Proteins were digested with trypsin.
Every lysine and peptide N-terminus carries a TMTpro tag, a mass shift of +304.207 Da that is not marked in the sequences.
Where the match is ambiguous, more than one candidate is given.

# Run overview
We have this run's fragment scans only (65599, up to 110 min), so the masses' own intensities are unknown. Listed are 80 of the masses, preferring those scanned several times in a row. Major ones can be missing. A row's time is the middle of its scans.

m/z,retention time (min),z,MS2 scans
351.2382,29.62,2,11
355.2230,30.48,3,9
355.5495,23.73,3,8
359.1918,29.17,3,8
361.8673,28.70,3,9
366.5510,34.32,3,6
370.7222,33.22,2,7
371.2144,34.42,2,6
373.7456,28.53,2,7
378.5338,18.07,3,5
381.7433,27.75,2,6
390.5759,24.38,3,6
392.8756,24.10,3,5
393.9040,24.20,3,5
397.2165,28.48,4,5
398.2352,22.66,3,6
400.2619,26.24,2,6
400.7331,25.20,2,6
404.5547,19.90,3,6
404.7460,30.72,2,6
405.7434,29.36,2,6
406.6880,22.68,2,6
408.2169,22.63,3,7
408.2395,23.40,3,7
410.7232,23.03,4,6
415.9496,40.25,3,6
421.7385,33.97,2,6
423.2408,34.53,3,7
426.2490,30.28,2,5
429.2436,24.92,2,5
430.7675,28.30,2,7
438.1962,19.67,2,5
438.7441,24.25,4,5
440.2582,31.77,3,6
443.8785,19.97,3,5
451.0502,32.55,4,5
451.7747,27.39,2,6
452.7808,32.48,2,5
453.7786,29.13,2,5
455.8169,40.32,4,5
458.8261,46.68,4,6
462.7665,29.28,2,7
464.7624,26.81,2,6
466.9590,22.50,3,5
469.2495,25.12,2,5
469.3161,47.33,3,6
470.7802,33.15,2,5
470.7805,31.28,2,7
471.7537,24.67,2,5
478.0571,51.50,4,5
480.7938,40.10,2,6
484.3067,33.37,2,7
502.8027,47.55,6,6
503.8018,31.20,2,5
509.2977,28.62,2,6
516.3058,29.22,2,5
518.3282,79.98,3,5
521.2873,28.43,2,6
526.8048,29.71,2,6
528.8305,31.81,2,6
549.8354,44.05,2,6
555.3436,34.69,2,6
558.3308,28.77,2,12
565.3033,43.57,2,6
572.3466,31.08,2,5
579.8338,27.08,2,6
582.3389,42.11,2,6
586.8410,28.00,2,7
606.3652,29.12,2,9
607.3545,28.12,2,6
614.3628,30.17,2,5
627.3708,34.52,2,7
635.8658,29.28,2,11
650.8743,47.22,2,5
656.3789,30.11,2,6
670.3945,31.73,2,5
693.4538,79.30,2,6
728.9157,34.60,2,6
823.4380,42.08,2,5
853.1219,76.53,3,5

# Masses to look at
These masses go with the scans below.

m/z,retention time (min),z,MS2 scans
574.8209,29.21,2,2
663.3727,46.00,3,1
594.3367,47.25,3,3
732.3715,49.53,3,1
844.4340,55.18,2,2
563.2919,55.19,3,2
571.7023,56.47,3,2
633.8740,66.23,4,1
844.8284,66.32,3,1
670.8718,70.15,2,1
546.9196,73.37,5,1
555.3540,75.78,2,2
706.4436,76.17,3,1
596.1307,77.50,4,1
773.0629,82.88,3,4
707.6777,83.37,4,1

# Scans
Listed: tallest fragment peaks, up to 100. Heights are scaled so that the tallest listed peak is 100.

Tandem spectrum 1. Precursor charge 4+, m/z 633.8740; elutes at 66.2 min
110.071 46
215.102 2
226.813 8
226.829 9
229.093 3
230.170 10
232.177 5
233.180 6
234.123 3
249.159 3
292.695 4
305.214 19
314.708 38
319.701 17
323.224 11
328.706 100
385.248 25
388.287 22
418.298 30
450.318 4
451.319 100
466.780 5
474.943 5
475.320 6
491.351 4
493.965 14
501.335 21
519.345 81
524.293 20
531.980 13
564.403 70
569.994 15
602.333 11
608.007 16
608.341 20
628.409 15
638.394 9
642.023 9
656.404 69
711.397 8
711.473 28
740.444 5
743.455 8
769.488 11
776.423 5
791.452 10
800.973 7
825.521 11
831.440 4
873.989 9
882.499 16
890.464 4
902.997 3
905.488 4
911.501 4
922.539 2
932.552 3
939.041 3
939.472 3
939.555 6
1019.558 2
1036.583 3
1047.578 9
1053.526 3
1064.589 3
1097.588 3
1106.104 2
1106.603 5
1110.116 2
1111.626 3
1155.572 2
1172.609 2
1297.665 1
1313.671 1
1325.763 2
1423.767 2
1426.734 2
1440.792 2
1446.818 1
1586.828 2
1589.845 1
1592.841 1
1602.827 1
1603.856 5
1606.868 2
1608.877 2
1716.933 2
Explained peaks: y1 (451.319) | b3(2+) (328.706) | b2 (519.345) | y2 (564.403) | b3 (656.404) | imm H (110.071) | b1 (418.298) | y3 (711.473) | b4(2+) (385.248) | b2-H2O (501.335) | b10(3+) isotope (608.341) | b6(2+) (524.293) | cleaved tag (305.214) | b3-H2O(2+) (319.701) | y9(2+) (882.499) | b10(3+) (608.007) | b9(3+) (569.994) | a3 (628.409) | b7(3+) (493.965) | b8(3+) (531.980) | b4 (769.488) | y4 (825.521) | b3-H2O (638.394) | y9-NH3(2+) (873.989) | b6 (1047.578) | int YDK (711.397) | y7(2+) (743.455) | y8(2+) (800.973) | y5 (939.555) | int DKNN (776.423) | b7(2+) (740.444) | b5(2+) (466.780) | a2 (491.351) | b10(2+) (911.501) | b5 (932.552) | int NN (229.093) | y10(2+) (939.041) | y6-NH3 (1036.583) | b10-NH3(2+) (902.997) | y5-NH3 (922.539)
Ranked matches:
1. LTHIYDKNNNFLK (0.99)

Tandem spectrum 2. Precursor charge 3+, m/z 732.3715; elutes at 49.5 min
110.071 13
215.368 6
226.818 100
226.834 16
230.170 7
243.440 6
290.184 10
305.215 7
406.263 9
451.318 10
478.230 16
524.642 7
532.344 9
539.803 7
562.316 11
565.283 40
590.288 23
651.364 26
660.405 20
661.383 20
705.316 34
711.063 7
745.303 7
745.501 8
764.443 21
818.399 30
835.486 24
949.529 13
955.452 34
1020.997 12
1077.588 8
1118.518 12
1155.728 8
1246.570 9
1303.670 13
Explained peaks: y6 (705.316) | y8 (955.452) | y7 (818.399) | b4 (651.364) | b6 (835.486) | y5 (590.288) | b5 (764.443) | y8(2+) (478.230) | b7 (949.529) | imm H (110.071) | y9 (1118.518) | b1 (406.263) | y10 (1246.570) | b8 (1077.588) | cleaved tag (305.215)
Ranked matches:
1. TASSLANQYHIDSEQAR (0.99)

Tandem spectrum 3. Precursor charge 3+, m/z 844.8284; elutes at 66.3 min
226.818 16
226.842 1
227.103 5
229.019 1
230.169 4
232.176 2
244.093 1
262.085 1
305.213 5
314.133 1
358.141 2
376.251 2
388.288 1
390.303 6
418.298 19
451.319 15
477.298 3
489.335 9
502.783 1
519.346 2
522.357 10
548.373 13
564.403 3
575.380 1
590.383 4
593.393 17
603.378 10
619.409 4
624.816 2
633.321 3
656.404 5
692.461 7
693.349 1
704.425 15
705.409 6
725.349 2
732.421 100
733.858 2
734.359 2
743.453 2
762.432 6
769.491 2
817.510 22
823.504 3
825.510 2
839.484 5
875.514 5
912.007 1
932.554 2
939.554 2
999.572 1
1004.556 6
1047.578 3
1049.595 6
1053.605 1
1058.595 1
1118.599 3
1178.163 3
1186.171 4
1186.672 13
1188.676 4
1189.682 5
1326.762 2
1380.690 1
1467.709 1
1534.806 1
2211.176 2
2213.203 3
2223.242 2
The same neutral mass as scan 1, at another charge and at about the same time. Shared peaks include that scan's b4, b5, b6, y1, y2, y4, y5 and y7(2+).
Explained peaks: b1 (418.298) | y1 (451.319) | a1 (390.303) | cleaved tag (305.213) | b3 (656.404) | b6 (1047.578) | y2 (564.403) | y4 (825.510) | y5 (939.554) | y7(2+) (743.453) | b2 (519.346) | b5 (932.554) | b4 (769.491) | y6 (1053.605)
Ranked matches:
1. LTHIYDKNNNFLK (0.99)

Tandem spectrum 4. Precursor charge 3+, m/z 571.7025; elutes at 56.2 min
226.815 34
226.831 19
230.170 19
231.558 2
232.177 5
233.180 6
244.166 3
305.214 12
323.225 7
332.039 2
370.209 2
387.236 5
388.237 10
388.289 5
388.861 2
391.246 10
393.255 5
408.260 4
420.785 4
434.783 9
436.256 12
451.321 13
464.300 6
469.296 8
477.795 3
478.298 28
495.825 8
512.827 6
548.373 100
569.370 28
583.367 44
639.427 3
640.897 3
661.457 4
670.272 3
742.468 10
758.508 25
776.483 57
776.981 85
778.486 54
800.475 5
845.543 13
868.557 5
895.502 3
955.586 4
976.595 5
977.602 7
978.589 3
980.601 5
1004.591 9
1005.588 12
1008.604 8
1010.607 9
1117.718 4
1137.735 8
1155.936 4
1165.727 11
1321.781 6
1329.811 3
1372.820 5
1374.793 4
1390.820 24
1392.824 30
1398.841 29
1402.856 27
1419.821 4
Explained peaks: y2 (548.373) | b5(2+) (583.367) | b3(2+) (478.298) | y4 (758.508) | y1 (451.321) | y5 (845.543) | cleaved tag (305.214) | b1 (436.256) | b5 (1165.727) | b2(2+) (434.783) | a5 (1137.735) | b3-H2O(2+) (469.296) | b2 (868.557) | a1 (408.260) | b3 (955.586) | y3 (661.457) | y6(2+) (639.427)
Ranked matches:
1. MKSPLPK (0.99)

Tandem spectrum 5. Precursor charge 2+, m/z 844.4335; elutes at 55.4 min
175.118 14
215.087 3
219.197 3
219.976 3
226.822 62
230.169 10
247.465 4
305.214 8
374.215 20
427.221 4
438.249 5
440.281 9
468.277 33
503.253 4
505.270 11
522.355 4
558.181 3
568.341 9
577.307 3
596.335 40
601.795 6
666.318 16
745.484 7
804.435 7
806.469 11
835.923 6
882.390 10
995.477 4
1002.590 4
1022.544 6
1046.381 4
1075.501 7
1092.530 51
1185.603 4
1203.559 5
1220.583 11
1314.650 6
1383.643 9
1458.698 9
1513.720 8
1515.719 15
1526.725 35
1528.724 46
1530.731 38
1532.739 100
Explained peaks: y9 (1092.530) | b2 (596.335) | b1 (468.277) | y3 (374.215) | y5 (666.318) | y1 (175.118) | b4 (806.469) | y10 (1220.583) | y7 (882.390) | a2 (568.341) | a1 (440.281) | cleaved tag (305.214) | y9-NH3 (1075.501) | precursor-NH3(2+) (835.923) | b8 (1314.650) | b6 (1022.544) | y10-H2O(2+) (601.795) | y10-NH3 (1203.559) | y4 (503.253) | b7 (1185.603) | y8 (995.477)
Ranked matches:
1. YQPLTDYEAQR (0.85)

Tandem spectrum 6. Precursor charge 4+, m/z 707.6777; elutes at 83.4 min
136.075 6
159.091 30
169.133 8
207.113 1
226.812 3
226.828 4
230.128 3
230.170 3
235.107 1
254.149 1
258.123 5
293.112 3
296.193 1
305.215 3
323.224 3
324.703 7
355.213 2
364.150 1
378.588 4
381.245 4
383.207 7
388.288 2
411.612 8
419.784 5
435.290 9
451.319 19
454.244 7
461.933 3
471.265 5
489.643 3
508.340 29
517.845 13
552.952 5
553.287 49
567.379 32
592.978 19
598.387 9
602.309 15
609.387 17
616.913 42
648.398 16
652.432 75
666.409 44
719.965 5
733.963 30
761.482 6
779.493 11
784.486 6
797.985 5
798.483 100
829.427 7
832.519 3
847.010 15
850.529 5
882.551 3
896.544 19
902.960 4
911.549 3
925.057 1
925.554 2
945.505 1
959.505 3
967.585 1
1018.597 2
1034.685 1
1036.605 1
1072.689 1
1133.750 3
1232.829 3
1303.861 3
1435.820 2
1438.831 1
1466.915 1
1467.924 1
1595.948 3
Explained peaks: b9(2+) (798.483) | b7(2+) (652.432) | y4 (666.409) | b6(2+) (616.913) | b5(2+) (567.379) | b8(2+) (733.963) | imm W (159.091) | y2 (508.340) | y1 (451.319) | b11(2+) (896.544) | y3 (609.387) | y4-H2O (648.398) | b10(2+) (847.010) | b4(2+) (517.845) | y5 (779.493) | y4-H2O(2+) (324.703) | int PVWA (454.244) | int PVW (383.207) | imm Y (136.075) | y5-H2O (761.482) | b2(2+) (419.784) | int WA (258.123) | y6 (850.529) | y5-H2O(2+) (381.245) | b9 (1595.948) | cleaved tag (305.215) | y6-H2O (832.519) | b6 (1232.829) | b5 (1133.750) | b7 (1303.861) | int YE (293.112) | int WA-CO (230.128) | y7-H2O (1018.597) | int AYE (364.150) | int AY (235.107) | b4 (1034.685) | b8 isotope (1467.924) | y3-H2O(2+) (296.193) | b8 (1466.915) | y7 (1036.605) | int AY-CO (207.113)
Ranked matches:
1. TKPVVVAYEPVWAIGTGK (0.99)

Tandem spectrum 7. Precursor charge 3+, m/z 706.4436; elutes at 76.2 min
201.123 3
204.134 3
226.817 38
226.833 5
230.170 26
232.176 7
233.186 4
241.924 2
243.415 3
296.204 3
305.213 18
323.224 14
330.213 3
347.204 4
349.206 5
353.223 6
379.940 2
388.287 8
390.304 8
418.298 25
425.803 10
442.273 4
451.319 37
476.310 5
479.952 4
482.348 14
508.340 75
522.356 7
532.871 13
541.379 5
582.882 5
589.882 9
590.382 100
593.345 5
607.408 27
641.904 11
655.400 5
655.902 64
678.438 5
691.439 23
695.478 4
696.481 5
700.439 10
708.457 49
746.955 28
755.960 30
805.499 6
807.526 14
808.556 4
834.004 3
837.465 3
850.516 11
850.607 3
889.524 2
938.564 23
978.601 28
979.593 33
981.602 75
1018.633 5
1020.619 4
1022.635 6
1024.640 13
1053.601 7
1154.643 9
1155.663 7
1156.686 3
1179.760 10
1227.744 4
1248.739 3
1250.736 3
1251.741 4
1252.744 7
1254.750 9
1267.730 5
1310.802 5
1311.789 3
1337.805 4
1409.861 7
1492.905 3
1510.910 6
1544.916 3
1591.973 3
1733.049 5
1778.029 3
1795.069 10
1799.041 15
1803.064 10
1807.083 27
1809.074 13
Explained peaks: b5(2+) (590.382) | y2 (508.340) | b6(2+) (655.902) | y4 (708.457) | y1 (451.319) | b8(2+) (755.960) | b8-H2O(2+) (746.955) | y3 (607.408) | b1 (418.298) | y6 (938.564) | y4-NH3 (691.439) | cleaved tag (305.213) | b3(2+) (482.348) | y5 (807.526) | b4(2+) (532.871) | y10(2+) (850.516) | precursor-H2O(3+) (700.439) | b2(2+) (425.803) | b5 (1179.760) | y8 (1154.643) | a1 (390.304) | b7 (1409.861) | y7 (1053.601) | b8 (1510.910) | b9(2+) (805.499) | y9 (1267.730) | b6 (1310.802) | b9-H2O (1591.973) | b2 (850.607) | int VT (201.123) | b10(2+) (834.004) | b8-H2O (1492.905)
Ranked matches:
1. IKLTDMVTVGK (0.99)

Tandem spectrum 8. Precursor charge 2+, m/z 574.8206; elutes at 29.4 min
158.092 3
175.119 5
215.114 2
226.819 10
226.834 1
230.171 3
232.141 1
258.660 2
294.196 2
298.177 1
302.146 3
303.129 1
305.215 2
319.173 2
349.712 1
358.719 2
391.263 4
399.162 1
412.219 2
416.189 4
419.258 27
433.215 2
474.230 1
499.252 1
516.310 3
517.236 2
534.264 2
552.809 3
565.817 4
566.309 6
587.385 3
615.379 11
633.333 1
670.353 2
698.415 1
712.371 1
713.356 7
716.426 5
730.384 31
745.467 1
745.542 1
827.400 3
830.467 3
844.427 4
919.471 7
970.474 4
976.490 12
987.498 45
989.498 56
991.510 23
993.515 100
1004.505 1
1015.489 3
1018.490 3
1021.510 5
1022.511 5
Explained peaks: y7 (730.384) | b1 (419.258) | b3 (615.379) | y7-NH3 (713.356) | precursor-NH3(2+) (566.309) | y1 (175.119) | b4 (716.426) | precursor-H2O(2+) (565.817) | y4-NH3 (416.189) | a1 (391.263) | a3 (587.385) | y3-NH3 (302.146) | y1-NH3 (158.092) | b5 (830.467) | b2 (516.310) | y5 (534.264) | y5-NH3 (517.236) | int PVTN (412.219) | y3 (319.173) | cleaved tag (305.215) | y4 (433.215) | y2-NH3 (215.114) | b4-H2O (698.415) | int PVTNS (499.252) | y2 (232.141) | y6 (633.333) | y7-H2O (712.371) | int PVT (298.177) | int TNS (303.129)
Ranked matches:
1. NPVTNSGR (0.99)

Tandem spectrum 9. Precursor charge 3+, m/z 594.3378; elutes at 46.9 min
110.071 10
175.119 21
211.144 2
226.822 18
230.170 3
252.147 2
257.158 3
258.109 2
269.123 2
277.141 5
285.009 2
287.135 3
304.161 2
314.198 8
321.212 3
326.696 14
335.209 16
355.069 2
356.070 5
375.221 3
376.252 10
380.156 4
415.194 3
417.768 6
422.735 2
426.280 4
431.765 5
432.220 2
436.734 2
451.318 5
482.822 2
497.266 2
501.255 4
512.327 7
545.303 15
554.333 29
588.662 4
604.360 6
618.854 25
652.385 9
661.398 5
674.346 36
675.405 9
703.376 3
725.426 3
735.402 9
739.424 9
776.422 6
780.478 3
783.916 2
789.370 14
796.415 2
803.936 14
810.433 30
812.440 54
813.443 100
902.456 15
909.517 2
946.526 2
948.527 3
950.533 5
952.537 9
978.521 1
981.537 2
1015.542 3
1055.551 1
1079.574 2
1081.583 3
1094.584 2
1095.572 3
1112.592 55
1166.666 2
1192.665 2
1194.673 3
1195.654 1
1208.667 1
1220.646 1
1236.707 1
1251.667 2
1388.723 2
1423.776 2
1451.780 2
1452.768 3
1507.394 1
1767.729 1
Explained peaks: y9 (1112.592) | y5 (674.346) | b7(2+) (554.333) | b8(2+) (618.854) | y1 (175.119) | b3(2+) (335.209) | y7 (902.456) | y4 (545.303) | y6 (789.370) | b3-NH3(2+) (326.696) | imm H (110.071) | b1 (376.252) | b10(2+) (739.424) | b3-NH3 (652.385) | b5-NH3(2+) (431.765) | precursor-NH3(3+) (588.662) | y11(2+) (703.376) | y8 (1015.542) | y9-NH3 (1095.572) | y3-NH3 (415.194) | b2(2+) (257.158) | y2-NH3 (287.135) | b4-NH3(2+) (375.221) | int QE (258.109) | y10-NH3 (1251.667) | y2 (304.161) | y3 (432.220) | y9-H2O (1094.584) | int PI (211.144) | y11-NH3 (1388.723) | b8 (1236.707)
Ranked matches:
1. AHRPIIDELQER (0.99)

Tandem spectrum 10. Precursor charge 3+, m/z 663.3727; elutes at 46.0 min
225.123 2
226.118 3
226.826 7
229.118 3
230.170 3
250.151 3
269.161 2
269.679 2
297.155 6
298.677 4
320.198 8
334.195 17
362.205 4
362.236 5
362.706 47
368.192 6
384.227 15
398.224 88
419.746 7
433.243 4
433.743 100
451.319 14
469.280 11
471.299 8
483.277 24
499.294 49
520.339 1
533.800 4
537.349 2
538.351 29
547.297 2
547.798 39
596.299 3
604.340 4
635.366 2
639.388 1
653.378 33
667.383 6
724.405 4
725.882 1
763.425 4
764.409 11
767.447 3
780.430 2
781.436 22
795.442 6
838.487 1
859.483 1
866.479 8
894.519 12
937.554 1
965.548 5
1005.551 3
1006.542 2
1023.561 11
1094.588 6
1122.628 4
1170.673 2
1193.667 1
Explained peaks: b7(2+) (433.743) | b6(2+) (398.224) | b2 (499.294) | b5(2+) (362.706) | b9(2+) (547.798) | y3 (653.378) | y2 (538.351) | b8(2+) (483.277) | y4 (781.436) | b4(2+) (334.195) | y1 (451.319) | y5 (894.519) | y6 (1023.561) | y4-NH3 (764.409) | a2 (471.299) | b7 (866.479) | b6 (795.442) | b9 (1094.588) | int PAGAA (368.192) | int PAGA (297.155) | b4 (667.383) | b8 (965.548) | b1 (362.236) | y4-H2O (763.425) | y7 (1122.628) | b3(2+) (298.677) | b10(2+) (604.340) | b5 (724.405) | b2(2+) (250.151) | int VE (229.118) | y6-H2O (1005.551) | int PAG (226.118) | a6 (767.447) | y6-NH3 (1006.542) | y3-H2O (635.366) | y2(2+) (269.679) | y2-H2O (520.339) | a7 (838.487) | a4 (639.388) | a8 (937.554) | b12(2+) (725.882) | y8 (1193.667)
Ranked matches:
1. GHPAGAAVELQDSK (0.99)

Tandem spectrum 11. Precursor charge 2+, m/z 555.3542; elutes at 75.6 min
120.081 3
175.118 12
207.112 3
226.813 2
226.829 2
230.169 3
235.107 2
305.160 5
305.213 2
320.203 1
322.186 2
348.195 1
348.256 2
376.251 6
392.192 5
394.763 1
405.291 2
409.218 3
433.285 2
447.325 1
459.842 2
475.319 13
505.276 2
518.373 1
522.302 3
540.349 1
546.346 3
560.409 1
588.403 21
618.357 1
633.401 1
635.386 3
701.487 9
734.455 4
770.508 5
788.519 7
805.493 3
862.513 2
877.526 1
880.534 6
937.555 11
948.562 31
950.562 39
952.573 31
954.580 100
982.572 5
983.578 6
Explained peaks: b3 (588.403) | b2 (475.319) | y1 (175.118) | b4 (701.487) | b5 (788.519) | b1 (376.251) | y3-NH3 (392.192) | b5-H2O (770.508) | y2-NH3 (305.160) | y6 (734.455) | imm F (120.081) | y5 (635.386) | y3 (409.218) | y4 (522.302) | precursor-H2O(2+) (546.346) | y2 (322.186) | y4-NH3 (505.276) | cleaved tag (305.213) | a1 (348.256) | y5-NH3 (618.357) | a3 (560.409) | a2 (447.325)
Ranked matches:
1. AVLLSFR (0.99)

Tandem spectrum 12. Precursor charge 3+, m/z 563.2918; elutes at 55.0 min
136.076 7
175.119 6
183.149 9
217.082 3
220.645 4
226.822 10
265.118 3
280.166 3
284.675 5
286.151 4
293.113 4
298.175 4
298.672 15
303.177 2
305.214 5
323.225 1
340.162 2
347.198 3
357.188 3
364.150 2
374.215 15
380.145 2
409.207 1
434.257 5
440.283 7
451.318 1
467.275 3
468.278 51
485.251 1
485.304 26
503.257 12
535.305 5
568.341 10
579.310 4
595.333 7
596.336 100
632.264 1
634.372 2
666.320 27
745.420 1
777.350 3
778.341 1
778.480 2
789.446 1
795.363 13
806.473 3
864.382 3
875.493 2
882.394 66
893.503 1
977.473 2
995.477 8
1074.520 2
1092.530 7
Explained peaks: b2 (596.336) | y7 (882.394) | b1 (468.278) | y5 (666.320) | y3 (374.215) | y6 (795.363) | y4 (503.257) | a2 (568.341) | y8 (995.477) | y9 (1092.530) | a1 (440.283) | imm Y (136.076) | y1 (175.119) | cleaved tag (305.214) | int PLS (298.175) | int EY (293.113) | y2-NH3 (286.151) | b2-NH3 (579.310) | y6-H2O (777.350) | b4 (806.473) | y3-NH3 (357.188) | int PLS-H2O (280.166) | int SE (217.082) | y7-H2O (864.382) | int EY-CO (265.118) | int SEY (380.145) | y2 (303.177) | a4 (778.480) | y9-H2O (1074.520) | y8-H2O (977.473) | int YEA (364.150) | b5-H2O (875.493) | y4-H2O (485.251) | b5 (893.503) | y6-NH3 (778.341) | b4-NH3 (789.446)
Ranked matches:
1. YQPLSEYEAQR (0.99)

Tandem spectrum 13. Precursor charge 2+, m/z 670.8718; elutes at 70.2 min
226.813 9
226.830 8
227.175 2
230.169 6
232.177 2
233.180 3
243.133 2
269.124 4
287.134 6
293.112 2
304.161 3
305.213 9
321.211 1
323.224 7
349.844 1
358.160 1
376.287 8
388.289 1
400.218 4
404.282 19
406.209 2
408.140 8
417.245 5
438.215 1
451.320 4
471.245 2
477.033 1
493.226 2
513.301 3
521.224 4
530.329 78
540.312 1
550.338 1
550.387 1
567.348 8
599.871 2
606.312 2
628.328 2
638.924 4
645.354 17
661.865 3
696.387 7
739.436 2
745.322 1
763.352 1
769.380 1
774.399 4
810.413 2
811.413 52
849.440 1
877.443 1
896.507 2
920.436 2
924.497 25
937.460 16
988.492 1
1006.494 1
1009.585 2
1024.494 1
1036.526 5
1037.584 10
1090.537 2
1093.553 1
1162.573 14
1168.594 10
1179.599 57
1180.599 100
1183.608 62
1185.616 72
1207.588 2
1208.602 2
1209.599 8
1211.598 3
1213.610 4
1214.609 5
Explained peaks: y4 (530.329) | b4 (811.413) | b5 (924.497) | b1 (404.282) | y5 (645.354) | y7 (937.460) | b6 (1037.584) | cleaved tag (305.213) | a1 (376.287) | b2 (567.348) | int YED (408.140) | b3 (696.387) | y2-NH3 (287.134) | y3 (417.245) | int YEDL (521.224) | y3-NH3 (400.218) | y6 (774.399) | y2 (304.161) | y4-NH3 (513.301) | precursor-H2O(2+) (661.865) | a5 (896.507) | y5-NH3 (628.328) | a6 (1009.585) | int EDLL (471.245) | y7-NH3 (920.436) | int EDL (358.160)
Ranked matches:
1. VYEDLLER (0.99)

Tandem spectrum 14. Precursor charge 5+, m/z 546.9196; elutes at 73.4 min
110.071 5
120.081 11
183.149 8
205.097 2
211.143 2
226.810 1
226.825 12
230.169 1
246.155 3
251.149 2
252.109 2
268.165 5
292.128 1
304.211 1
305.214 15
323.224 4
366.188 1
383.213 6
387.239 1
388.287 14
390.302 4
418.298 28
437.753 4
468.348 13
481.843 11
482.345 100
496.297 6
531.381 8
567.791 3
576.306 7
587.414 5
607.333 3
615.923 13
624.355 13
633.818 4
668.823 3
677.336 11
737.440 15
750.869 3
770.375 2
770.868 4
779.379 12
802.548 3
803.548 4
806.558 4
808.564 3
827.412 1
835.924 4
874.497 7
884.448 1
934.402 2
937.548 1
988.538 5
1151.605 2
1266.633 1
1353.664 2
Explained peaks: b3(2+) (482.345) | b1 (418.298) | cleaved tag (305.214) | y6 (737.440) | y5 (624.355) | b6(2+) (615.923) | y13(2+) (779.379) | imm F (120.081) | y11(2+) (677.336) | b2 (531.381) | int PL-CO (183.149) | y7 (874.497) | y9(2+) (576.306) | y3 (383.213) | y4 (496.297) | int PLG (268.165) | imm H (110.071) | y8 (988.538) | b5(2+) (587.414) | y7(2+) (437.753) | y14(2+) (835.924) | a1 (390.302) | y10(2+) (633.818) | y13-NH3(2+) (770.868) | y12(2+) (750.869) | y2 (246.155) | y9-NH3(2+) (567.791) | y5-NH3 (607.333) | y11-NH3(2+) (668.823) | int PL (211.143) | int HL (251.149) | y11 (1353.664) | y9 (1151.605) | y13-H2O(2+) (770.375) | int GF (205.097) | int NH (252.109) | y3-NH3 (366.188) | int GFS (292.128) | y14-NH3(2+) (827.412) | y15(2+) (884.448) | y10 (1266.633)
Ranked matches:
1. LLKPLGFSDYNHLQLHAR (0.99)

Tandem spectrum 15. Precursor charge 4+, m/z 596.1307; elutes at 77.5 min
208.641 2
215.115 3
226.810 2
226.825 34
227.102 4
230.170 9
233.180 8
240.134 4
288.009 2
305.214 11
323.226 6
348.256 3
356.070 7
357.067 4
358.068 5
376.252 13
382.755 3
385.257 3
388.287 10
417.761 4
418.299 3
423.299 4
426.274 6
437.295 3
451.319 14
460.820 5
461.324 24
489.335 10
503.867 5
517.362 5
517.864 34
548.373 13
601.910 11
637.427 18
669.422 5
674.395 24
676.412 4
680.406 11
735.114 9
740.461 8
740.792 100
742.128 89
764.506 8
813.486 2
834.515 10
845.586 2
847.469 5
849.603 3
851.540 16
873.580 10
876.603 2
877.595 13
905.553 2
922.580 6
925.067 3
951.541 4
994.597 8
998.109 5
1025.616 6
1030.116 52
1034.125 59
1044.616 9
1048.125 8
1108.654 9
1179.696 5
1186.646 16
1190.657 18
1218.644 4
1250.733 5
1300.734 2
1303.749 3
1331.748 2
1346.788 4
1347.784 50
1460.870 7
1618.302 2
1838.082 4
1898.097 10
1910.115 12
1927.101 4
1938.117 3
Explained peaks: y9 (1347.784) | b4(2+) (517.864) | y9(2+) (674.395) | b3(2+) (461.324) | b7(2+) (637.427) | y4 (851.540) | b1 (376.252) | b6(2+) (601.910) | cleaved tag (305.214) | y4-NH3 (834.515) | b2 (489.335) | y6 (1108.654) | y10 (1460.870) | y5 (922.580) | y4(2+) (426.274) | y7 (1179.696) | y12(3+) (669.422) | y8 (1250.733) | y4-NH3(2+) (417.761) | int PAA (240.134) | a1 (348.256) | y5-NH3 (905.553)
Ranked matches:
1. AIKIPAAWAPKFR (0.99)

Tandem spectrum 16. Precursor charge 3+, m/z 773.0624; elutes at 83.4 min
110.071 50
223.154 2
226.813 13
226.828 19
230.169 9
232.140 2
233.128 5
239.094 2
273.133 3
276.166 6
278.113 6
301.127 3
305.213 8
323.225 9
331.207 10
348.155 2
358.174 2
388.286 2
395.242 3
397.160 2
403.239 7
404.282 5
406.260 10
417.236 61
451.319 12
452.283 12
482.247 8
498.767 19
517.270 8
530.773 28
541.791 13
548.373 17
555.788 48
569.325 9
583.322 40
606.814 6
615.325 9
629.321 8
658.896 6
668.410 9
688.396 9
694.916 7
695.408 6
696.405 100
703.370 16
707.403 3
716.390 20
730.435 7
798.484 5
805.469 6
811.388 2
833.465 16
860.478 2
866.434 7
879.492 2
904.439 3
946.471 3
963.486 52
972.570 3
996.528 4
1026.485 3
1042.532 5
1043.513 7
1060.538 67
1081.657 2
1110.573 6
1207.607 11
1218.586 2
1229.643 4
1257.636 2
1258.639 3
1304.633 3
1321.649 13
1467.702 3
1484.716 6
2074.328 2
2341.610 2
Explained peaks: b3 (696.405) | y10 (1060.538) | b4(2+) (417.236) | y9 (963.486) | imm H (110.071) | b6(2+) (555.788) | b2 (583.322) | y10(2+) (530.773) | b5(2+) (498.767) | b4 (833.465) | y7 (703.370) | y12 (1321.649) | b1 (452.283) | y11 (1207.607) | y3 (331.207) | a3 (668.410) | y9(2+) (482.247) | cleaved tag (305.213) | b7(2+) (629.321) | y5 (517.270) | y8 (866.434) | b15(2+) (1043.513) | a4 (805.469) | y13 (1484.716) | int YN (278.113) | b6 (1110.573) | y10-H2O (1042.532) | a7 (1229.643) | b5 (996.528) | int HY (301.127) | int HY-CO (273.133) | y12-NH3 (1304.633) | b7 isotope (1258.639) | y2 (232.140) | int PPY (358.174) | b7 (1257.636) | int PYS (348.155) | y14(2+) (811.388)
Ranked matches:
1. FMLHYNFPPYSVGEVGR (0.99)

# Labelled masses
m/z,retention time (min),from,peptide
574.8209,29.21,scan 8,NPVTNSGR
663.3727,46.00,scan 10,GHPAGAAVELQDSK
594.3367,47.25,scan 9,AHRPIIDELQER
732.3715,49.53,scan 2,TASSLANQYHIDSEQAR
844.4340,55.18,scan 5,YQPLTDYEAQR
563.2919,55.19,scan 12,YQPLSEYEAQR
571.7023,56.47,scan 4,MKSPLPK
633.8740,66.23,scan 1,LTHIYDKNNNFLK
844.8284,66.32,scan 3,LTHIYDKNNNFLK
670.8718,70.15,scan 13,VYEDLLER
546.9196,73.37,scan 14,LLKPLGFSDYNHLQLHAR
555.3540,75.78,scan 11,AVLLSFR
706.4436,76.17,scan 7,IKLTDMVTVGK
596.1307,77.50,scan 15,AIKIPAAWAPKFR
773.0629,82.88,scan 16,FMLHYNFPPYSVGEVGR
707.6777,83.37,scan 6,TKPVVVAYEPVWAIGTGK